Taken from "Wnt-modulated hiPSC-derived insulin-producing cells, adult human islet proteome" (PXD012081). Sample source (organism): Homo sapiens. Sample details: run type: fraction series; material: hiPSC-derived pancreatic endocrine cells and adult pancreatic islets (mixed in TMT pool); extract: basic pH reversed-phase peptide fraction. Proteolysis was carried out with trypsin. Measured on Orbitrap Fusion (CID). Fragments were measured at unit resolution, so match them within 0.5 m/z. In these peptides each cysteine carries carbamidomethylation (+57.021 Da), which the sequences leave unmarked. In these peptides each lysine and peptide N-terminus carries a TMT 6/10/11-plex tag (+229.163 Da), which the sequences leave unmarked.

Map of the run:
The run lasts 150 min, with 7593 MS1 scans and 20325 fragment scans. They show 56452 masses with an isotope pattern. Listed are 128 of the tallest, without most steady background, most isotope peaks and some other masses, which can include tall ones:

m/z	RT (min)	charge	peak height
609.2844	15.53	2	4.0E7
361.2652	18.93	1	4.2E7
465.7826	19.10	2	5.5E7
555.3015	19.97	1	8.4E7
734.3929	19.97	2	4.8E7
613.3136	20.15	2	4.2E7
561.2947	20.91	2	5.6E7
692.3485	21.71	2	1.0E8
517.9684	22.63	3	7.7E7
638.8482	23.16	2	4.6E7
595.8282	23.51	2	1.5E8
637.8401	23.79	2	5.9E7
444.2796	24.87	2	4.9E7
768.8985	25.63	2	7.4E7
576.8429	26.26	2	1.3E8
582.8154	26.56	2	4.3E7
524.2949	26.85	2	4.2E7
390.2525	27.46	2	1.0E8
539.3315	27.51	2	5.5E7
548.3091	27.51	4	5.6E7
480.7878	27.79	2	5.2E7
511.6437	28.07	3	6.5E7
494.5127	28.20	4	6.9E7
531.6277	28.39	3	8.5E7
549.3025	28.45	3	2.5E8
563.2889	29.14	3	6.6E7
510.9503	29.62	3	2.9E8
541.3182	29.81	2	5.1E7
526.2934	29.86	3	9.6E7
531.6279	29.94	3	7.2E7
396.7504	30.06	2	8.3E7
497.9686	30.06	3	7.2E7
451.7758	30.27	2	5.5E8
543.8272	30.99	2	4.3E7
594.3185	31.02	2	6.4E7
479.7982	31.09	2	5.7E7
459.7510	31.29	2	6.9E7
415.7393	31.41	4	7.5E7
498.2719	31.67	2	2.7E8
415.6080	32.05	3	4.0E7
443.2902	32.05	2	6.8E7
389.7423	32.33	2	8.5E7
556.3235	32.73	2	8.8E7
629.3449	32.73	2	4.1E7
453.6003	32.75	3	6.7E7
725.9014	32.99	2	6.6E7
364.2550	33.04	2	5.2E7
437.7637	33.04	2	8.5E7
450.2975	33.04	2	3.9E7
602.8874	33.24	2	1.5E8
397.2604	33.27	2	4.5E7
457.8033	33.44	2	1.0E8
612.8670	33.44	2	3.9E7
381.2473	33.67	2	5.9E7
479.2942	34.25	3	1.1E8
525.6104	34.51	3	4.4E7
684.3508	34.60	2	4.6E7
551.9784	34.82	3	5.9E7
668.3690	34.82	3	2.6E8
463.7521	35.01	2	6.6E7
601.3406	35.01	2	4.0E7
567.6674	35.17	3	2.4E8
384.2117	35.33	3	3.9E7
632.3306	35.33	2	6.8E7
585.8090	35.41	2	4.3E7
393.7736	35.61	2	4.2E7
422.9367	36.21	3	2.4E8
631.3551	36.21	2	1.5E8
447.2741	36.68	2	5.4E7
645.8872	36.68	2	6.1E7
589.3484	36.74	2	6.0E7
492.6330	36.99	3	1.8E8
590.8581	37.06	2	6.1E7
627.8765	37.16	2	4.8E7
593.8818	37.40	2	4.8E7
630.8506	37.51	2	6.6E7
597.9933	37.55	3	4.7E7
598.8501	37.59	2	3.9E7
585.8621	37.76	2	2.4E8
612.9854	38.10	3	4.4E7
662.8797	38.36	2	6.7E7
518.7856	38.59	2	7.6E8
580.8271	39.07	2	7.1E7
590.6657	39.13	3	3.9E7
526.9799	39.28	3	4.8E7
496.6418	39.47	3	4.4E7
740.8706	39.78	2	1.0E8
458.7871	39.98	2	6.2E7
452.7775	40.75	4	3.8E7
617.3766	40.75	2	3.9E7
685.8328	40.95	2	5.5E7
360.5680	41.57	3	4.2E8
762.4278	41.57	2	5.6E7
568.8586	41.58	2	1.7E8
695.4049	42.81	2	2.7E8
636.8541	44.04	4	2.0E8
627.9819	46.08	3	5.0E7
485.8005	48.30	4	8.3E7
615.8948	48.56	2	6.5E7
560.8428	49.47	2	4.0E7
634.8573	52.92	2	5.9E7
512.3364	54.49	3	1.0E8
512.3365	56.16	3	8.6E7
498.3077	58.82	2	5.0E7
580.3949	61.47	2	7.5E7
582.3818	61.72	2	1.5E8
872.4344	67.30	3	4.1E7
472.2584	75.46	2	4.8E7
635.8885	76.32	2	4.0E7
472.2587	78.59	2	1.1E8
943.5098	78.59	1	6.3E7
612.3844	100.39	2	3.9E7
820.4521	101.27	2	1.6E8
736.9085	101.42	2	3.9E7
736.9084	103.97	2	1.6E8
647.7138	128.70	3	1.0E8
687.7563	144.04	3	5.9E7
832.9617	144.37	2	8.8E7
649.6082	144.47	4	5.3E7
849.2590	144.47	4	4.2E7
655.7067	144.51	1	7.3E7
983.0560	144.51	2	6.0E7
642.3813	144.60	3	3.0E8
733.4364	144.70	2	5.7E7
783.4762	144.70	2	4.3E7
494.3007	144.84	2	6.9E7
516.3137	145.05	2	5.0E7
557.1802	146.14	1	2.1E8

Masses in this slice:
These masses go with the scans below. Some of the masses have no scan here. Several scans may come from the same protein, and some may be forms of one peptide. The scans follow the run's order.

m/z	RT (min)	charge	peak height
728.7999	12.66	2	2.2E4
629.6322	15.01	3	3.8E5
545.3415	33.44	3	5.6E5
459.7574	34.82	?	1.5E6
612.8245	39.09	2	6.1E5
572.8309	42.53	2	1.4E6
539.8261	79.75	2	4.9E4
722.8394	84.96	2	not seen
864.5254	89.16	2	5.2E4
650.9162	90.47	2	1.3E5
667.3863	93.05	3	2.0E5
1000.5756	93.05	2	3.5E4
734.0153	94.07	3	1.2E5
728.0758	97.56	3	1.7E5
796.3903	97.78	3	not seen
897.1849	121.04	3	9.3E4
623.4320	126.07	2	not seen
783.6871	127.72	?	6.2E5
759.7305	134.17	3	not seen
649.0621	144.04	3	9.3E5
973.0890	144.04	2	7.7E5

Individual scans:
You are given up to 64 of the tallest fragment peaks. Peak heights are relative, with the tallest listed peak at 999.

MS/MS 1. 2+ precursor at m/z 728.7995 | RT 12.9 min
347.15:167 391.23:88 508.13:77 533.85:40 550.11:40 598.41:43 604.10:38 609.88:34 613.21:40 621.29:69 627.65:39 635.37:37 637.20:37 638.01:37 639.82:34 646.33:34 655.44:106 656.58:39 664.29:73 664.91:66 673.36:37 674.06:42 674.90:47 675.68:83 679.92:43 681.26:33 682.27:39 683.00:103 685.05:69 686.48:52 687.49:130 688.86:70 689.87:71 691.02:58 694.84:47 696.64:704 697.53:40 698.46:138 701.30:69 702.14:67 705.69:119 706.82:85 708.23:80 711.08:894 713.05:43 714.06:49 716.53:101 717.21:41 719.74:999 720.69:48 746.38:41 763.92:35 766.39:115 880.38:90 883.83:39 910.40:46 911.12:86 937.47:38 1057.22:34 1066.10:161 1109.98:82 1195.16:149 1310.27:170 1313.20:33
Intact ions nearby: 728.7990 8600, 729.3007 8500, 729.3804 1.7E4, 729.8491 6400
Leading candidate: YDEEGGGEEDQ
ID confidence: secure
Lower-ranked matches: none in contention
Source protein: Cadherin-1 (CDH1, P12830) (or a close relative)
Annotation:
- y3, 391.23
- b2, 508.13
- b3, 637.20
- y7-NH3, 674.06
- parent-H2O(2+), 719.74
- b4, 766.39
- b6, 880.38
- b7, 937.47
- b8, 1066.10
- b9, 1195.16
- b10, 1310.27

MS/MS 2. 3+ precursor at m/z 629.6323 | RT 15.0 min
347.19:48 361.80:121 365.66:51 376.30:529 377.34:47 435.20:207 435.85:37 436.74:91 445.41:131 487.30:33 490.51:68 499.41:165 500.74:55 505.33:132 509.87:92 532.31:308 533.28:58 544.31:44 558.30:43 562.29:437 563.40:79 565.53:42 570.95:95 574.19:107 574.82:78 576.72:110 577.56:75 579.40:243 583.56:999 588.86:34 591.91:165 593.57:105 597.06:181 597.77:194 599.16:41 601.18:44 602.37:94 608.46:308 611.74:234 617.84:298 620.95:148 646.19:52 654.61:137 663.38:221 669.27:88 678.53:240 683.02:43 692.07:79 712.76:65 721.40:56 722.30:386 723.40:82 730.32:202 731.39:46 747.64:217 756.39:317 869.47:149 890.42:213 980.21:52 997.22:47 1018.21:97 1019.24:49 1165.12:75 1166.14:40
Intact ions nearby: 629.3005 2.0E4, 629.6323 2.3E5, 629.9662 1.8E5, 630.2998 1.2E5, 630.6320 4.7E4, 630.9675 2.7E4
Leading candidate: SQSPTCQM[+15.9949]CGEK
ID confidence: secure
Lower-ranked matches: none in contention
Source protein: Tetraspanin-31 (TSPAN31, Q12999)
Annotation:
- y4(2+), 361.80
- y1, 376.30
- y1+i, 377.34
- y5(2+), 435.20
- b6-H2O(2+), 436.74
- y2-H2O, 487.30
- y6(2+), 499.41
- b7-H2O(2+), 500.74
- y2, 505.33
- b7(2+), 509.87
- b3, 532.31
- b3+i, 533.28
- y3-H2O, 544.31
- y3, 562.29
- y3+i, 563.40
- y7(2+), 579.40
- b8(2+), 583.56
- y8-H2O(2+), 620.95
- b9(2+), 663.38
- y9-H2O(2+), 669.27
- y9(2+), 678.53
- y4, 722.30
- y4+i, 723.40
- b5, 730.32
- b5+i, 731.39
- b11(2+), 756.39
- y5, 869.47
- b6, 890.42

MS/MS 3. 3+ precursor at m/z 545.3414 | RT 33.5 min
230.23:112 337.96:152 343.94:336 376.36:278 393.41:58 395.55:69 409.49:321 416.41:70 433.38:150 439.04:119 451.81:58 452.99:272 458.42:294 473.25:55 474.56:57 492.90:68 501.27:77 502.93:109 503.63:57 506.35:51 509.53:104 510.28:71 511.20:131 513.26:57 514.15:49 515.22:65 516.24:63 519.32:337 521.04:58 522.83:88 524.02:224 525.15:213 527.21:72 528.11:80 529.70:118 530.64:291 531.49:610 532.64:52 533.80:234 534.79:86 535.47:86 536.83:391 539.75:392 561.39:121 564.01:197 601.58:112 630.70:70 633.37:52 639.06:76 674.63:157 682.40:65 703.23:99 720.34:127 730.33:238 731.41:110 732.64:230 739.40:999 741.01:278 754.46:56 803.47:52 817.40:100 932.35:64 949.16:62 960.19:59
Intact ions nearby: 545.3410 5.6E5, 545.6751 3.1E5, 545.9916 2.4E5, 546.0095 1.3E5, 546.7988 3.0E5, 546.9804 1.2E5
Leading candidate: KTESPSLGK
ID confidence: secure
Lower-ranked matches: none in contention
Source protein: G protein-regulated inducer of neurite outgrowth 1 (GPRIN1, Q7Z2K8)
Annotation:
- y1, 376.36
- y6(2+) or b3(2+), 409.49
- y2-NH3, 416.41
- y2, 433.38
- b4(2+), 452.99
- b5(2+), 501.27
- parent-H2O(3+), 539.75
- b7(2+), 601.58
- y4, 633.37
- y5, 730.33
- y5+i, 731.41
- y6 or b3, 817.40

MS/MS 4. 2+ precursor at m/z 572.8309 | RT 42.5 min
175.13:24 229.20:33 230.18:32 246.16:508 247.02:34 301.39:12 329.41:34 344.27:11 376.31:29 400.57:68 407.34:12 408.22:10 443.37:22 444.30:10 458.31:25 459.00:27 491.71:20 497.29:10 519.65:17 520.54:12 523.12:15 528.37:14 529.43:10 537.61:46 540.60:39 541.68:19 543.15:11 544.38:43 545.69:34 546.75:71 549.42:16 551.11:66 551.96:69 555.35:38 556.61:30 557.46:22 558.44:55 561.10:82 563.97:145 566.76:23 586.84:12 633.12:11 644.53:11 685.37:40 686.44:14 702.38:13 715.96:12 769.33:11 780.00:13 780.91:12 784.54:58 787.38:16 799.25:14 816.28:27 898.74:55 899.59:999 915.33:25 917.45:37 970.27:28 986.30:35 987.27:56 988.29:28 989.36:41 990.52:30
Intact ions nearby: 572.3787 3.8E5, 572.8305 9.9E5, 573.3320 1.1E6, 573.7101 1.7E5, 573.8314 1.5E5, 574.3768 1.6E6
Leading candidate: VNELVDAR
ID confidence: probable
Lower-ranked matches: none in contention
Source protein: E3 ubiquitin-protein ligase UHRF2 (UHRF2, Q96PU4)
Annotation:
- y1, 175.13
- y2-NH3, 229.20
- y2, 246.16
- b1, 329.41
- b2, 443.37
- a3, 544.38
- parent-H2O(2+), 563.97
- b5, 784.54
- b6, 899.59

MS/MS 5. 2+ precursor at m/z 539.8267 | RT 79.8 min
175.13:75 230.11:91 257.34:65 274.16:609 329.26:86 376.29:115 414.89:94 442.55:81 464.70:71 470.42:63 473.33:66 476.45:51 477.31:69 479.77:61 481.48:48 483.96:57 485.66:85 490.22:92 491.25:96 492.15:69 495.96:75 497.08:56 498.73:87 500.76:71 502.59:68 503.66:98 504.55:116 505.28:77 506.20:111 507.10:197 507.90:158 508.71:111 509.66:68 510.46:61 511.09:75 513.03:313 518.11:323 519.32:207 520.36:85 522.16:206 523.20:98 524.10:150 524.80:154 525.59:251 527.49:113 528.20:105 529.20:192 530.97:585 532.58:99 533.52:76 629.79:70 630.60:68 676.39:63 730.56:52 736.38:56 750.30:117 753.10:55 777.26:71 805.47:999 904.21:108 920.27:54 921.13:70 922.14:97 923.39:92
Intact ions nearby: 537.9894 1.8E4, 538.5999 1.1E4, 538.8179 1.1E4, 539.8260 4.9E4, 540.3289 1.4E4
Leading candidate: VISFEVR
ID confidence: probable
Lower-ranked matches: none in contention
Source protein: tRNA (adenine(58)-N(1))-methyltransferase, mitochondrial (TRMT61B, Q9BVS5)
Annotation:
- y1, 175.13
- y2, 274.16
- b1, 329.26
- b3, 529.20
- parent-H2O(2+), 530.97
- b4, 676.39
- y6, 750.30
- b5, 805.47

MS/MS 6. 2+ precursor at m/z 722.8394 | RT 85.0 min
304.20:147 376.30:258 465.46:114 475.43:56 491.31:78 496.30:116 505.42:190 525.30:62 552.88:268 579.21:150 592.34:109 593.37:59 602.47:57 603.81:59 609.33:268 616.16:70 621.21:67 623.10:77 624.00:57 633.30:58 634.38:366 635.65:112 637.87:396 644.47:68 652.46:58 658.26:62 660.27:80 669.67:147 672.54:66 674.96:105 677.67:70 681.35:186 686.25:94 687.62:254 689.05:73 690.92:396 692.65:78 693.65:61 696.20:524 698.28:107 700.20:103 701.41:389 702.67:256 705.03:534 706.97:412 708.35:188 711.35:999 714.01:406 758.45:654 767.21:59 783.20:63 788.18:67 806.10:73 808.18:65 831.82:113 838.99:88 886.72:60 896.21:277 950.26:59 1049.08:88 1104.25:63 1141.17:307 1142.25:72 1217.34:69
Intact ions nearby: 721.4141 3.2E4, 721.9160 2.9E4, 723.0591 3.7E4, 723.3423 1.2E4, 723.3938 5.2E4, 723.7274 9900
Leading candidate: no peptide assigned

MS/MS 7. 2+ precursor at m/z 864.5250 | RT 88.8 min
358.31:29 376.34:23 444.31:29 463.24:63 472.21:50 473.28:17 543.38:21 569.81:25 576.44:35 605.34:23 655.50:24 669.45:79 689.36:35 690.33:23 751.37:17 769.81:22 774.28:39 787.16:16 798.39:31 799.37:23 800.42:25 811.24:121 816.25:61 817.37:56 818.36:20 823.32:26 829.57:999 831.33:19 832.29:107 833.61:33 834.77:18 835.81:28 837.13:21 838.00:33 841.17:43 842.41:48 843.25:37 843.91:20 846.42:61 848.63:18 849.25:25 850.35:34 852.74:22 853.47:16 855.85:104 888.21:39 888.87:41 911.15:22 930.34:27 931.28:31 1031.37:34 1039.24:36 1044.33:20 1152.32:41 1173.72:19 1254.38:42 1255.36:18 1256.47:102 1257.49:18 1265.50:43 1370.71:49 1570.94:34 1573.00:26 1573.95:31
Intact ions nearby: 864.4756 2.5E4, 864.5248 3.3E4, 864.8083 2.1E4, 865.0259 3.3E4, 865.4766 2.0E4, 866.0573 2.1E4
Leading candidate: QNPQTLQLISK
ID confidence: secure
Lower-ranked matches: none in contention
Source protein: Mediator of RNA polymerase II transcription subunit 17 (MED17, Q9NVC6)
Annotation:
- y1, 376.34
- a2, 444.31
- y2, 463.24
- b2, 472.21
- b2+i, 473.28
- y3, 576.44
- y4, 689.36
- b5, 798.39
- y5-NH3, 800.42
- y6, 930.34
- b7, 1039.24
- y9, 1256.47
- y9+i, 1257.49
- b9, 1265.50
- y10, 1370.71

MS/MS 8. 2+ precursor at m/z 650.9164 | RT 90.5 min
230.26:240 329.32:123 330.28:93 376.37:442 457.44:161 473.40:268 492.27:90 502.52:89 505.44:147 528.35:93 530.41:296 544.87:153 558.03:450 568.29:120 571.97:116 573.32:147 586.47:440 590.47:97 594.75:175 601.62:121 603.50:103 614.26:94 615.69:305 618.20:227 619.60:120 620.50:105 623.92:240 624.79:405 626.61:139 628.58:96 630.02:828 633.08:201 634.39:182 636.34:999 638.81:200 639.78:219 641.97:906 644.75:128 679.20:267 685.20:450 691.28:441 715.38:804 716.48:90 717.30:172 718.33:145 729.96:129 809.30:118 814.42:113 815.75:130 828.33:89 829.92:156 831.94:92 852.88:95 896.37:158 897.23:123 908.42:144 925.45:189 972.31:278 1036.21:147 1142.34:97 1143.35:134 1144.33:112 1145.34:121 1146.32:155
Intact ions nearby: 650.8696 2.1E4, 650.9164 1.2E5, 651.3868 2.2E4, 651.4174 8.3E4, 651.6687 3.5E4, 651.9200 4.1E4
Leading candidate: VGSLPLEK
ID confidence: secure
Lower-ranked matches: none in contention
Source protein: G protein-regulated inducer of neurite outgrowth 1 (GPRIN1, Q7Z2K8)
Annotation:
- b1, 329.32
- y1, 376.37
- b3, 473.40
- y2, 505.44
- b4-H2O, 568.29
- b4, 586.47
- y3, 618.20
- parent-H2O(2+), 641.97
- y4, 715.38
- y4+i, 716.48
- y5, 828.33
- b7, 925.45

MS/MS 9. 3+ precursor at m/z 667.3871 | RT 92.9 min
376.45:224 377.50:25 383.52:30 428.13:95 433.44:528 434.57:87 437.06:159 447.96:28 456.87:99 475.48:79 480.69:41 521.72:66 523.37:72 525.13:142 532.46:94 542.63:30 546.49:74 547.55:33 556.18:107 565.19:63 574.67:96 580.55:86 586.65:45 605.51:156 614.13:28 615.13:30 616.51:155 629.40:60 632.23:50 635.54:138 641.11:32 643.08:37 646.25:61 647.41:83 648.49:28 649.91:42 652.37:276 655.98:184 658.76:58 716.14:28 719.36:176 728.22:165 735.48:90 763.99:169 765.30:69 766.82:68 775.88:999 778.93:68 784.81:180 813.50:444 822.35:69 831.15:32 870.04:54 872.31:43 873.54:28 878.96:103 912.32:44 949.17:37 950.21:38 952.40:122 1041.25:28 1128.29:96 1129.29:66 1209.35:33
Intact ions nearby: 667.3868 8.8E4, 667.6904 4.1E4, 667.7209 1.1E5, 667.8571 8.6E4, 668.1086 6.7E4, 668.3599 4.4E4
Leading candidate: LLSGPSQESPQTLGK
ID confidence: secure
Lower-ranked matches: none in contention
Source protein: DNA-binding protein REPIN1 (REPIN1, Q9BWE0)
Annotation:
- y1, 376.45
- y1+i, 377.50
- y2, 433.44
- y2+i, 434.57
- y6(2+), 437.06
- b7(2+), 456.87
- y7(2+), 480.69
- y3, 546.49
- y3+i, 547.55
- b9-H2O(2+), 556.18
- b9(2+), 565.19
- y4, 647.41
- y4+i, 648.49
- y10(2+), 652.37
- b12(2+), 728.22
- y5 or b13-H2O(2+), 775.88
- b13(2+) or b6, 784.81

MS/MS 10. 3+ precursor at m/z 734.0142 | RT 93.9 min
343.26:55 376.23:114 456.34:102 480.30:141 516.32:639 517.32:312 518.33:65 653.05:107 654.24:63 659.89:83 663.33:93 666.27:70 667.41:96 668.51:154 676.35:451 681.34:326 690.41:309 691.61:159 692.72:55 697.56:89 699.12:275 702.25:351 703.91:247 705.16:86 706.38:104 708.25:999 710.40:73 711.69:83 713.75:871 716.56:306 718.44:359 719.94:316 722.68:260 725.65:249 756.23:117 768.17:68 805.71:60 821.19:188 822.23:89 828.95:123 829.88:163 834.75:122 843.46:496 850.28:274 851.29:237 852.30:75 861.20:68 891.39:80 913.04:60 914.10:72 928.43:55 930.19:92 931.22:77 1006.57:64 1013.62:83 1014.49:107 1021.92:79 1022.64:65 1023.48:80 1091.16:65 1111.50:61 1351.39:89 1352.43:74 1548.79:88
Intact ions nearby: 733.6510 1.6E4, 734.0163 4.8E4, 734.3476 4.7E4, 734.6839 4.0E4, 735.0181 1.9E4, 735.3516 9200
Leading candidate: SYPLCPYCYNHPPFR
ID confidence: secure
Lower-ranked matches: none in contention
Source protein: DNA topoisomerase 3-beta-1 (TOP3B, O95985)
Annotation:
- b2, 480.30
- y4, 516.32
- b4, 690.41
- b4+i, 691.61
- b9-H2O(2+), 708.25
- y11(2+), 756.23
- b5, 850.28
- y13(2+), 861.20
- b12(2+), 891.39
- b14(2+), 1013.62

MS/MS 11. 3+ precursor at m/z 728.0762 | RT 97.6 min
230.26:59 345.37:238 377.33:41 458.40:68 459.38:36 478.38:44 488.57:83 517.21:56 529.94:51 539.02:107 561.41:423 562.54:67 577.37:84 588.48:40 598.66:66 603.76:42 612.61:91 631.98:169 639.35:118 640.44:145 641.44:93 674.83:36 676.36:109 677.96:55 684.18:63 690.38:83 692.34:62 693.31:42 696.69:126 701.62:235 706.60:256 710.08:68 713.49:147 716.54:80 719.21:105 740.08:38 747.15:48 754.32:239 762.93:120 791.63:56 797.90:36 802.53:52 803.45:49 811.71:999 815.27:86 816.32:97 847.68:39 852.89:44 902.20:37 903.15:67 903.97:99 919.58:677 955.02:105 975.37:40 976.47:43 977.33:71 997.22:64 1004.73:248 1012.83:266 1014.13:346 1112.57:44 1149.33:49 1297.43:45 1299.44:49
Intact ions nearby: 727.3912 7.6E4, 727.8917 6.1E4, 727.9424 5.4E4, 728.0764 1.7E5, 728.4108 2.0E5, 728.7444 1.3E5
Leading candidate: FTVLTESAAKN[+0.9840]TDAVR
ID confidence: secure
Lower-ranked matches: none in contention
Source protein: Neurofilament light polypeptide (NEFL, P07196)
Annotation:
- y3, 345.37
- b1, 377.33
- b2, 478.38
- y5, 561.41
- y5+i, 562.54
- b3, 577.37
- y9(2+), 588.48
- y10(2+), 631.98
- y6, 676.36
- b4, 690.38
- y11(2+), 696.69
- y12(2+), 747.15
- b10(2+), 754.32
- b5, 791.63
- b11(2+), 811.71
- y15(2+), 903.97
- b13(2+), 919.58
- b14(2+), 955.02
- b15(2+), 1004.73

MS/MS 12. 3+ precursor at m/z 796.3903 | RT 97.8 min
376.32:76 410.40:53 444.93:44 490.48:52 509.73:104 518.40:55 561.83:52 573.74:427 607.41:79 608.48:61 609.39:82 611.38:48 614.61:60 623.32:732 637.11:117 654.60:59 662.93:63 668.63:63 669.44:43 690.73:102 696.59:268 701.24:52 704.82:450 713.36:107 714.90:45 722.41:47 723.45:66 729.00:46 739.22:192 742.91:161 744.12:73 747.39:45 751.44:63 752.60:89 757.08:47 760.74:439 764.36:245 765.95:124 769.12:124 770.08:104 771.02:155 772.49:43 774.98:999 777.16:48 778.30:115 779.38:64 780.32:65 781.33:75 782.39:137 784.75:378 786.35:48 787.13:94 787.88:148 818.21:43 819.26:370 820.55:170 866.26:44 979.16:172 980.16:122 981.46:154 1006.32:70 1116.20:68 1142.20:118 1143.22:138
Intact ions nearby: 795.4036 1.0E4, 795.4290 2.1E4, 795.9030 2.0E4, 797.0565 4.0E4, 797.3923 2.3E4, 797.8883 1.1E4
Leading candidate: FVFHQ[+0.9840]EQVYCPDCAK
ID confidence: favoured
Lower-ranked matches: FVFHQEQ[+0.9840]VYCPDCAK (outside chance)
The fragments leave the site open.
Source protein: Isoform 1 of Four and a half LIM domains protein 1 (FHL1, Q13642-1) (or a close relative)
Annotation for the leading candidate:
- y1, 376.32
- b6(2+), 509.73
- b7(2+), 573.74
- b3 or b8(2+), 623.32
- b9(2+), 704.82
- y4, 722.41
- b10(2+), 784.75
- y5, 819.26
- y6, 979.16
- y6+i, 980.16
- y7, 1142.20

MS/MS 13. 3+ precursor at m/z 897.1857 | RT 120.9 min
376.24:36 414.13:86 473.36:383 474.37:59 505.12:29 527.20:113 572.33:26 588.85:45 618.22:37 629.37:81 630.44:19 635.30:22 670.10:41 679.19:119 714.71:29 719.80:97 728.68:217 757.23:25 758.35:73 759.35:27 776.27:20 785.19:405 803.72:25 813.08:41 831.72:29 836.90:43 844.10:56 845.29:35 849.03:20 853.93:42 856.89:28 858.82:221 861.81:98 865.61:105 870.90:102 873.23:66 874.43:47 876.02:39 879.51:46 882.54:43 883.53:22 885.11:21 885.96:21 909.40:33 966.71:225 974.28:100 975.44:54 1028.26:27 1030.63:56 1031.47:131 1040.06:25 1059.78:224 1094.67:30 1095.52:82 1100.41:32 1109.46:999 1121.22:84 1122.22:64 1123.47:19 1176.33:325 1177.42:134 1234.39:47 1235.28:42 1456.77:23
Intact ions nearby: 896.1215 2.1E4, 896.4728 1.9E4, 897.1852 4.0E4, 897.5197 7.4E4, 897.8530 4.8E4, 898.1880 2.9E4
Leading candidate: KVASPSPSGSVLFTDEGVPK
ID confidence: secure
Lower-ranked matches: none in contention
Source protein: Isoform 2 of NADH dehydrogenase [ubiquinone] flavoprotein 3, mitochondrial (NDUFV3, P56181-2)
Annotation:
- y1, 376.24
- y2, 473.36
- y2+i, 474.37
- y3, 572.33
- y4, 629.37
- y4+i, 630.44
- b9(2+), 635.30
- b10(2+), 679.19
- b11-NH3(2+) or b11-H2O(2+), 719.80
- b11(2+), 728.68
- b3, 757.23
- y5, 758.35
- y5+i, 759.35
- b12(2+), 785.19
- b13(2+), 858.82
- y6, 873.23
- y6+i, 874.43
- b15(2+) or y17(2+), 966.71
- y7, 974.28
- y7+i, 975.44
- b16(2+), 1031.47
- b17(2+), 1059.78
- b18(2+), 1109.46
- y8, 1121.22
- y8+i, 1122.22
- y9, 1234.39
- y9+i, 1235.28

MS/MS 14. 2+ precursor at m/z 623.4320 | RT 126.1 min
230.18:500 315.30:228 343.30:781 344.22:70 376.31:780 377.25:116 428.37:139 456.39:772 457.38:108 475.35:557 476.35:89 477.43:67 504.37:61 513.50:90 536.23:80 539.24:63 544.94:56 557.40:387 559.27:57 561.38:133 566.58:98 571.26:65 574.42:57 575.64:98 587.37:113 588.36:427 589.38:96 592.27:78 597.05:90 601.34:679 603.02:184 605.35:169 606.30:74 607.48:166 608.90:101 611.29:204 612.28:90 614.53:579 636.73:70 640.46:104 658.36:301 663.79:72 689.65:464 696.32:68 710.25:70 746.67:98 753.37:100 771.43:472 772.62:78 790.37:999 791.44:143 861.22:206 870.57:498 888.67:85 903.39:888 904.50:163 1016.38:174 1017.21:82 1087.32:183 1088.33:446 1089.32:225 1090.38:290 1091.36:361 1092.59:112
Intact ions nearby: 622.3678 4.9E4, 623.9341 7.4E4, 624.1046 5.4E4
Leading candidate: LITTLVK
ID confidence: probable
Lower-ranked matches: LLTTLVK (outside chance)
Mass alone cannot separate the I and L versions.
Source protein: Nucleoporin NUP188 (NUP188, Q5SRE5) (or a close relative)
Annotation for the leading candidate:
- a1, 315.30
- b1, 343.30
- y1, 376.31
- y1+i, 377.25
- a2, 428.37
- b2, 456.39
- y2, 475.35
- y2+i, 476.35
- b3-H2O, 539.24
- b3, 557.40
- y3-NH3, 571.26
- y3, 588.36
- y3+i, 589.38
- parent-H2O(2+), 614.53
- b4-H2O, 640.46
- b4, 658.36
- y4, 689.65
- b5-H2O, 753.37
- b5, 771.43
- y5, 790.37
- y5+i, 791.44
- b6, 870.57
- y6, 903.39
- y6+i, 904.50

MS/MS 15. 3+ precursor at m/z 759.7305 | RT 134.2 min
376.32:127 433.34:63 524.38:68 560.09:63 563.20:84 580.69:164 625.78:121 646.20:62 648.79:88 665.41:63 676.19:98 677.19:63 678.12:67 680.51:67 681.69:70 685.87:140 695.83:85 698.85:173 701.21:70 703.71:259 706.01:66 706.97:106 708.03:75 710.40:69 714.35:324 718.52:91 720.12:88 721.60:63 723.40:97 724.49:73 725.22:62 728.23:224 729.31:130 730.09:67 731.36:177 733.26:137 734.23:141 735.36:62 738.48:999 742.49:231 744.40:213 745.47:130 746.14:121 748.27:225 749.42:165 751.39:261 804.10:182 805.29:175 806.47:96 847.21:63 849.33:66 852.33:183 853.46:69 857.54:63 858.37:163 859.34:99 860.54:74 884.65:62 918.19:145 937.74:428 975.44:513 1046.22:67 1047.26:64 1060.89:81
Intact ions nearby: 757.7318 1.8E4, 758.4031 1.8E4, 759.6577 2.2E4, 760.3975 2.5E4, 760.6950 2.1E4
Leading candidate: LSSEGTLEISNIQIEDSGR
ID confidence: favoured
Lower-ranked matches: none in contention
Source protein: Leucine-rich repeat neuronal protein 1 (LRRN1, Q6UXK5), if the peptide is right
Annotation:
- y5, 563.20
- b4, 646.20
- y6, 676.19
- b12-H2O(2+) or y13-H2O(2+), 728.23
- y7 or b6, 804.10
- b8, 1046.22

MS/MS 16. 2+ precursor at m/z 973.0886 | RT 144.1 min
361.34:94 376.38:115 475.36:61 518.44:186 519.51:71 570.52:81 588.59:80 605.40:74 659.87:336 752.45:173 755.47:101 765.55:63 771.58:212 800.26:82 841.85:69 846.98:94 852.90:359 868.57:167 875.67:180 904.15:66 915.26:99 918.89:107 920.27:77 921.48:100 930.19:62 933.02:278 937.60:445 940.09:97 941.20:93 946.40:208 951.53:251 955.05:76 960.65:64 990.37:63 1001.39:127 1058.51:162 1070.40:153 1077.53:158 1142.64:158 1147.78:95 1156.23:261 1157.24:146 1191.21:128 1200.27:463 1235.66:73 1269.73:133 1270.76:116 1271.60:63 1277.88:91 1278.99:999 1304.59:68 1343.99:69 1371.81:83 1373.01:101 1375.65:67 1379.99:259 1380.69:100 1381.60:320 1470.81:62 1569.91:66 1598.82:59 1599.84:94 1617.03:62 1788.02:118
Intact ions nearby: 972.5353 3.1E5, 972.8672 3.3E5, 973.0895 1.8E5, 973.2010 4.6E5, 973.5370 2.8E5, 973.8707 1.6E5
Leading candidate: VLQANISDTSVIVK
ID confidence: secure
Lower-ranked matches: none in contention
Annotation:
- y1, 376.38
- y2, 475.36
- b3 or y3-H2O, 570.52
- y3, 588.59
- y12(2+), 752.45
- b5, 755.47
- b6, 868.57
- y6, 875.67
- b7-H2O, 937.60
- y7, 990.37
- b8, 1070.40
- y8, 1077.53
- y10, 1304.59
- y11, 1375.65
- b12, 1470.81
- b13, 1569.91
- y13-H2O, 1598.82
- y13-NH3, 1599.84
- y13, 1617.03

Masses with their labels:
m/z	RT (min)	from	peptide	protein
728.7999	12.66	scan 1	YDEEGGGEEDQ	CDH1 (or a close relative)
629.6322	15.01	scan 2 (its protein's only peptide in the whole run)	SQSPTCQM[+15.9949]CGEK	TSPAN31 (rests on one peptide)
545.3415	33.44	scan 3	KTESPSLGK	GPRIN1
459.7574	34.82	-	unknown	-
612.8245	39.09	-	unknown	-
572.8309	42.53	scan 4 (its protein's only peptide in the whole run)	VNELVDAR	UHRF2 (rests on one peptide)
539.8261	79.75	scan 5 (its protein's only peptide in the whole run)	VISFEVR	TRMT61B (rests on one peptide)
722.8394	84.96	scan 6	unknown	-
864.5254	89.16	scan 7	QNPQTLQLISK	MED17
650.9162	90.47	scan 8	VGSLPLEK	GPRIN1
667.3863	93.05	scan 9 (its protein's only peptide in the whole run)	LLSGPSQESPQTLGK	REPIN1 (rests on one peptide)
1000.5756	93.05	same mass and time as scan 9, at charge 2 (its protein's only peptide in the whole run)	LLSGPSQESPQTLGK	REPIN1 (rests on one peptide)
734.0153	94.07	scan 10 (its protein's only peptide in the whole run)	SYPLCPYCYNHPPFR	TOP3B (rests on one peptide)
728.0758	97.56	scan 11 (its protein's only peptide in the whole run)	FTVLTESAAKN[+0.9840]TDAVR	NEFL (rests on one peptide)
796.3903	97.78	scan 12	FVFHQ[+0.9840]EQVYCPDCAK (site uncertain)	FHL1 (or a close relative)
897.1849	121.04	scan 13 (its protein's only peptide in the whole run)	KVASPSPSGSVLFTDEGVPK	NDUFV3 (rests on one peptide)
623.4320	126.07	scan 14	LITTLVK	NUP188 (or a close relative)
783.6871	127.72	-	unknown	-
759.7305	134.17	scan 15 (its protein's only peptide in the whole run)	LSSEGTLEISNIQIEDSGR (uncertain)	LRRN1, if the peptide is right (rests on one peptide)
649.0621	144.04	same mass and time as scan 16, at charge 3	VLQANISDTSVIVK	-
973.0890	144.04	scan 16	VLQANISDTSVIVK	-

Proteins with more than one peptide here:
- Scans 3 and 8: 2 peptides of G protein-regulated inducer of neurite outgrowth 1 (GPRIN1, Q7Z2K8). These scans cover residues 606-613 and 701-709 of its 1008 residues.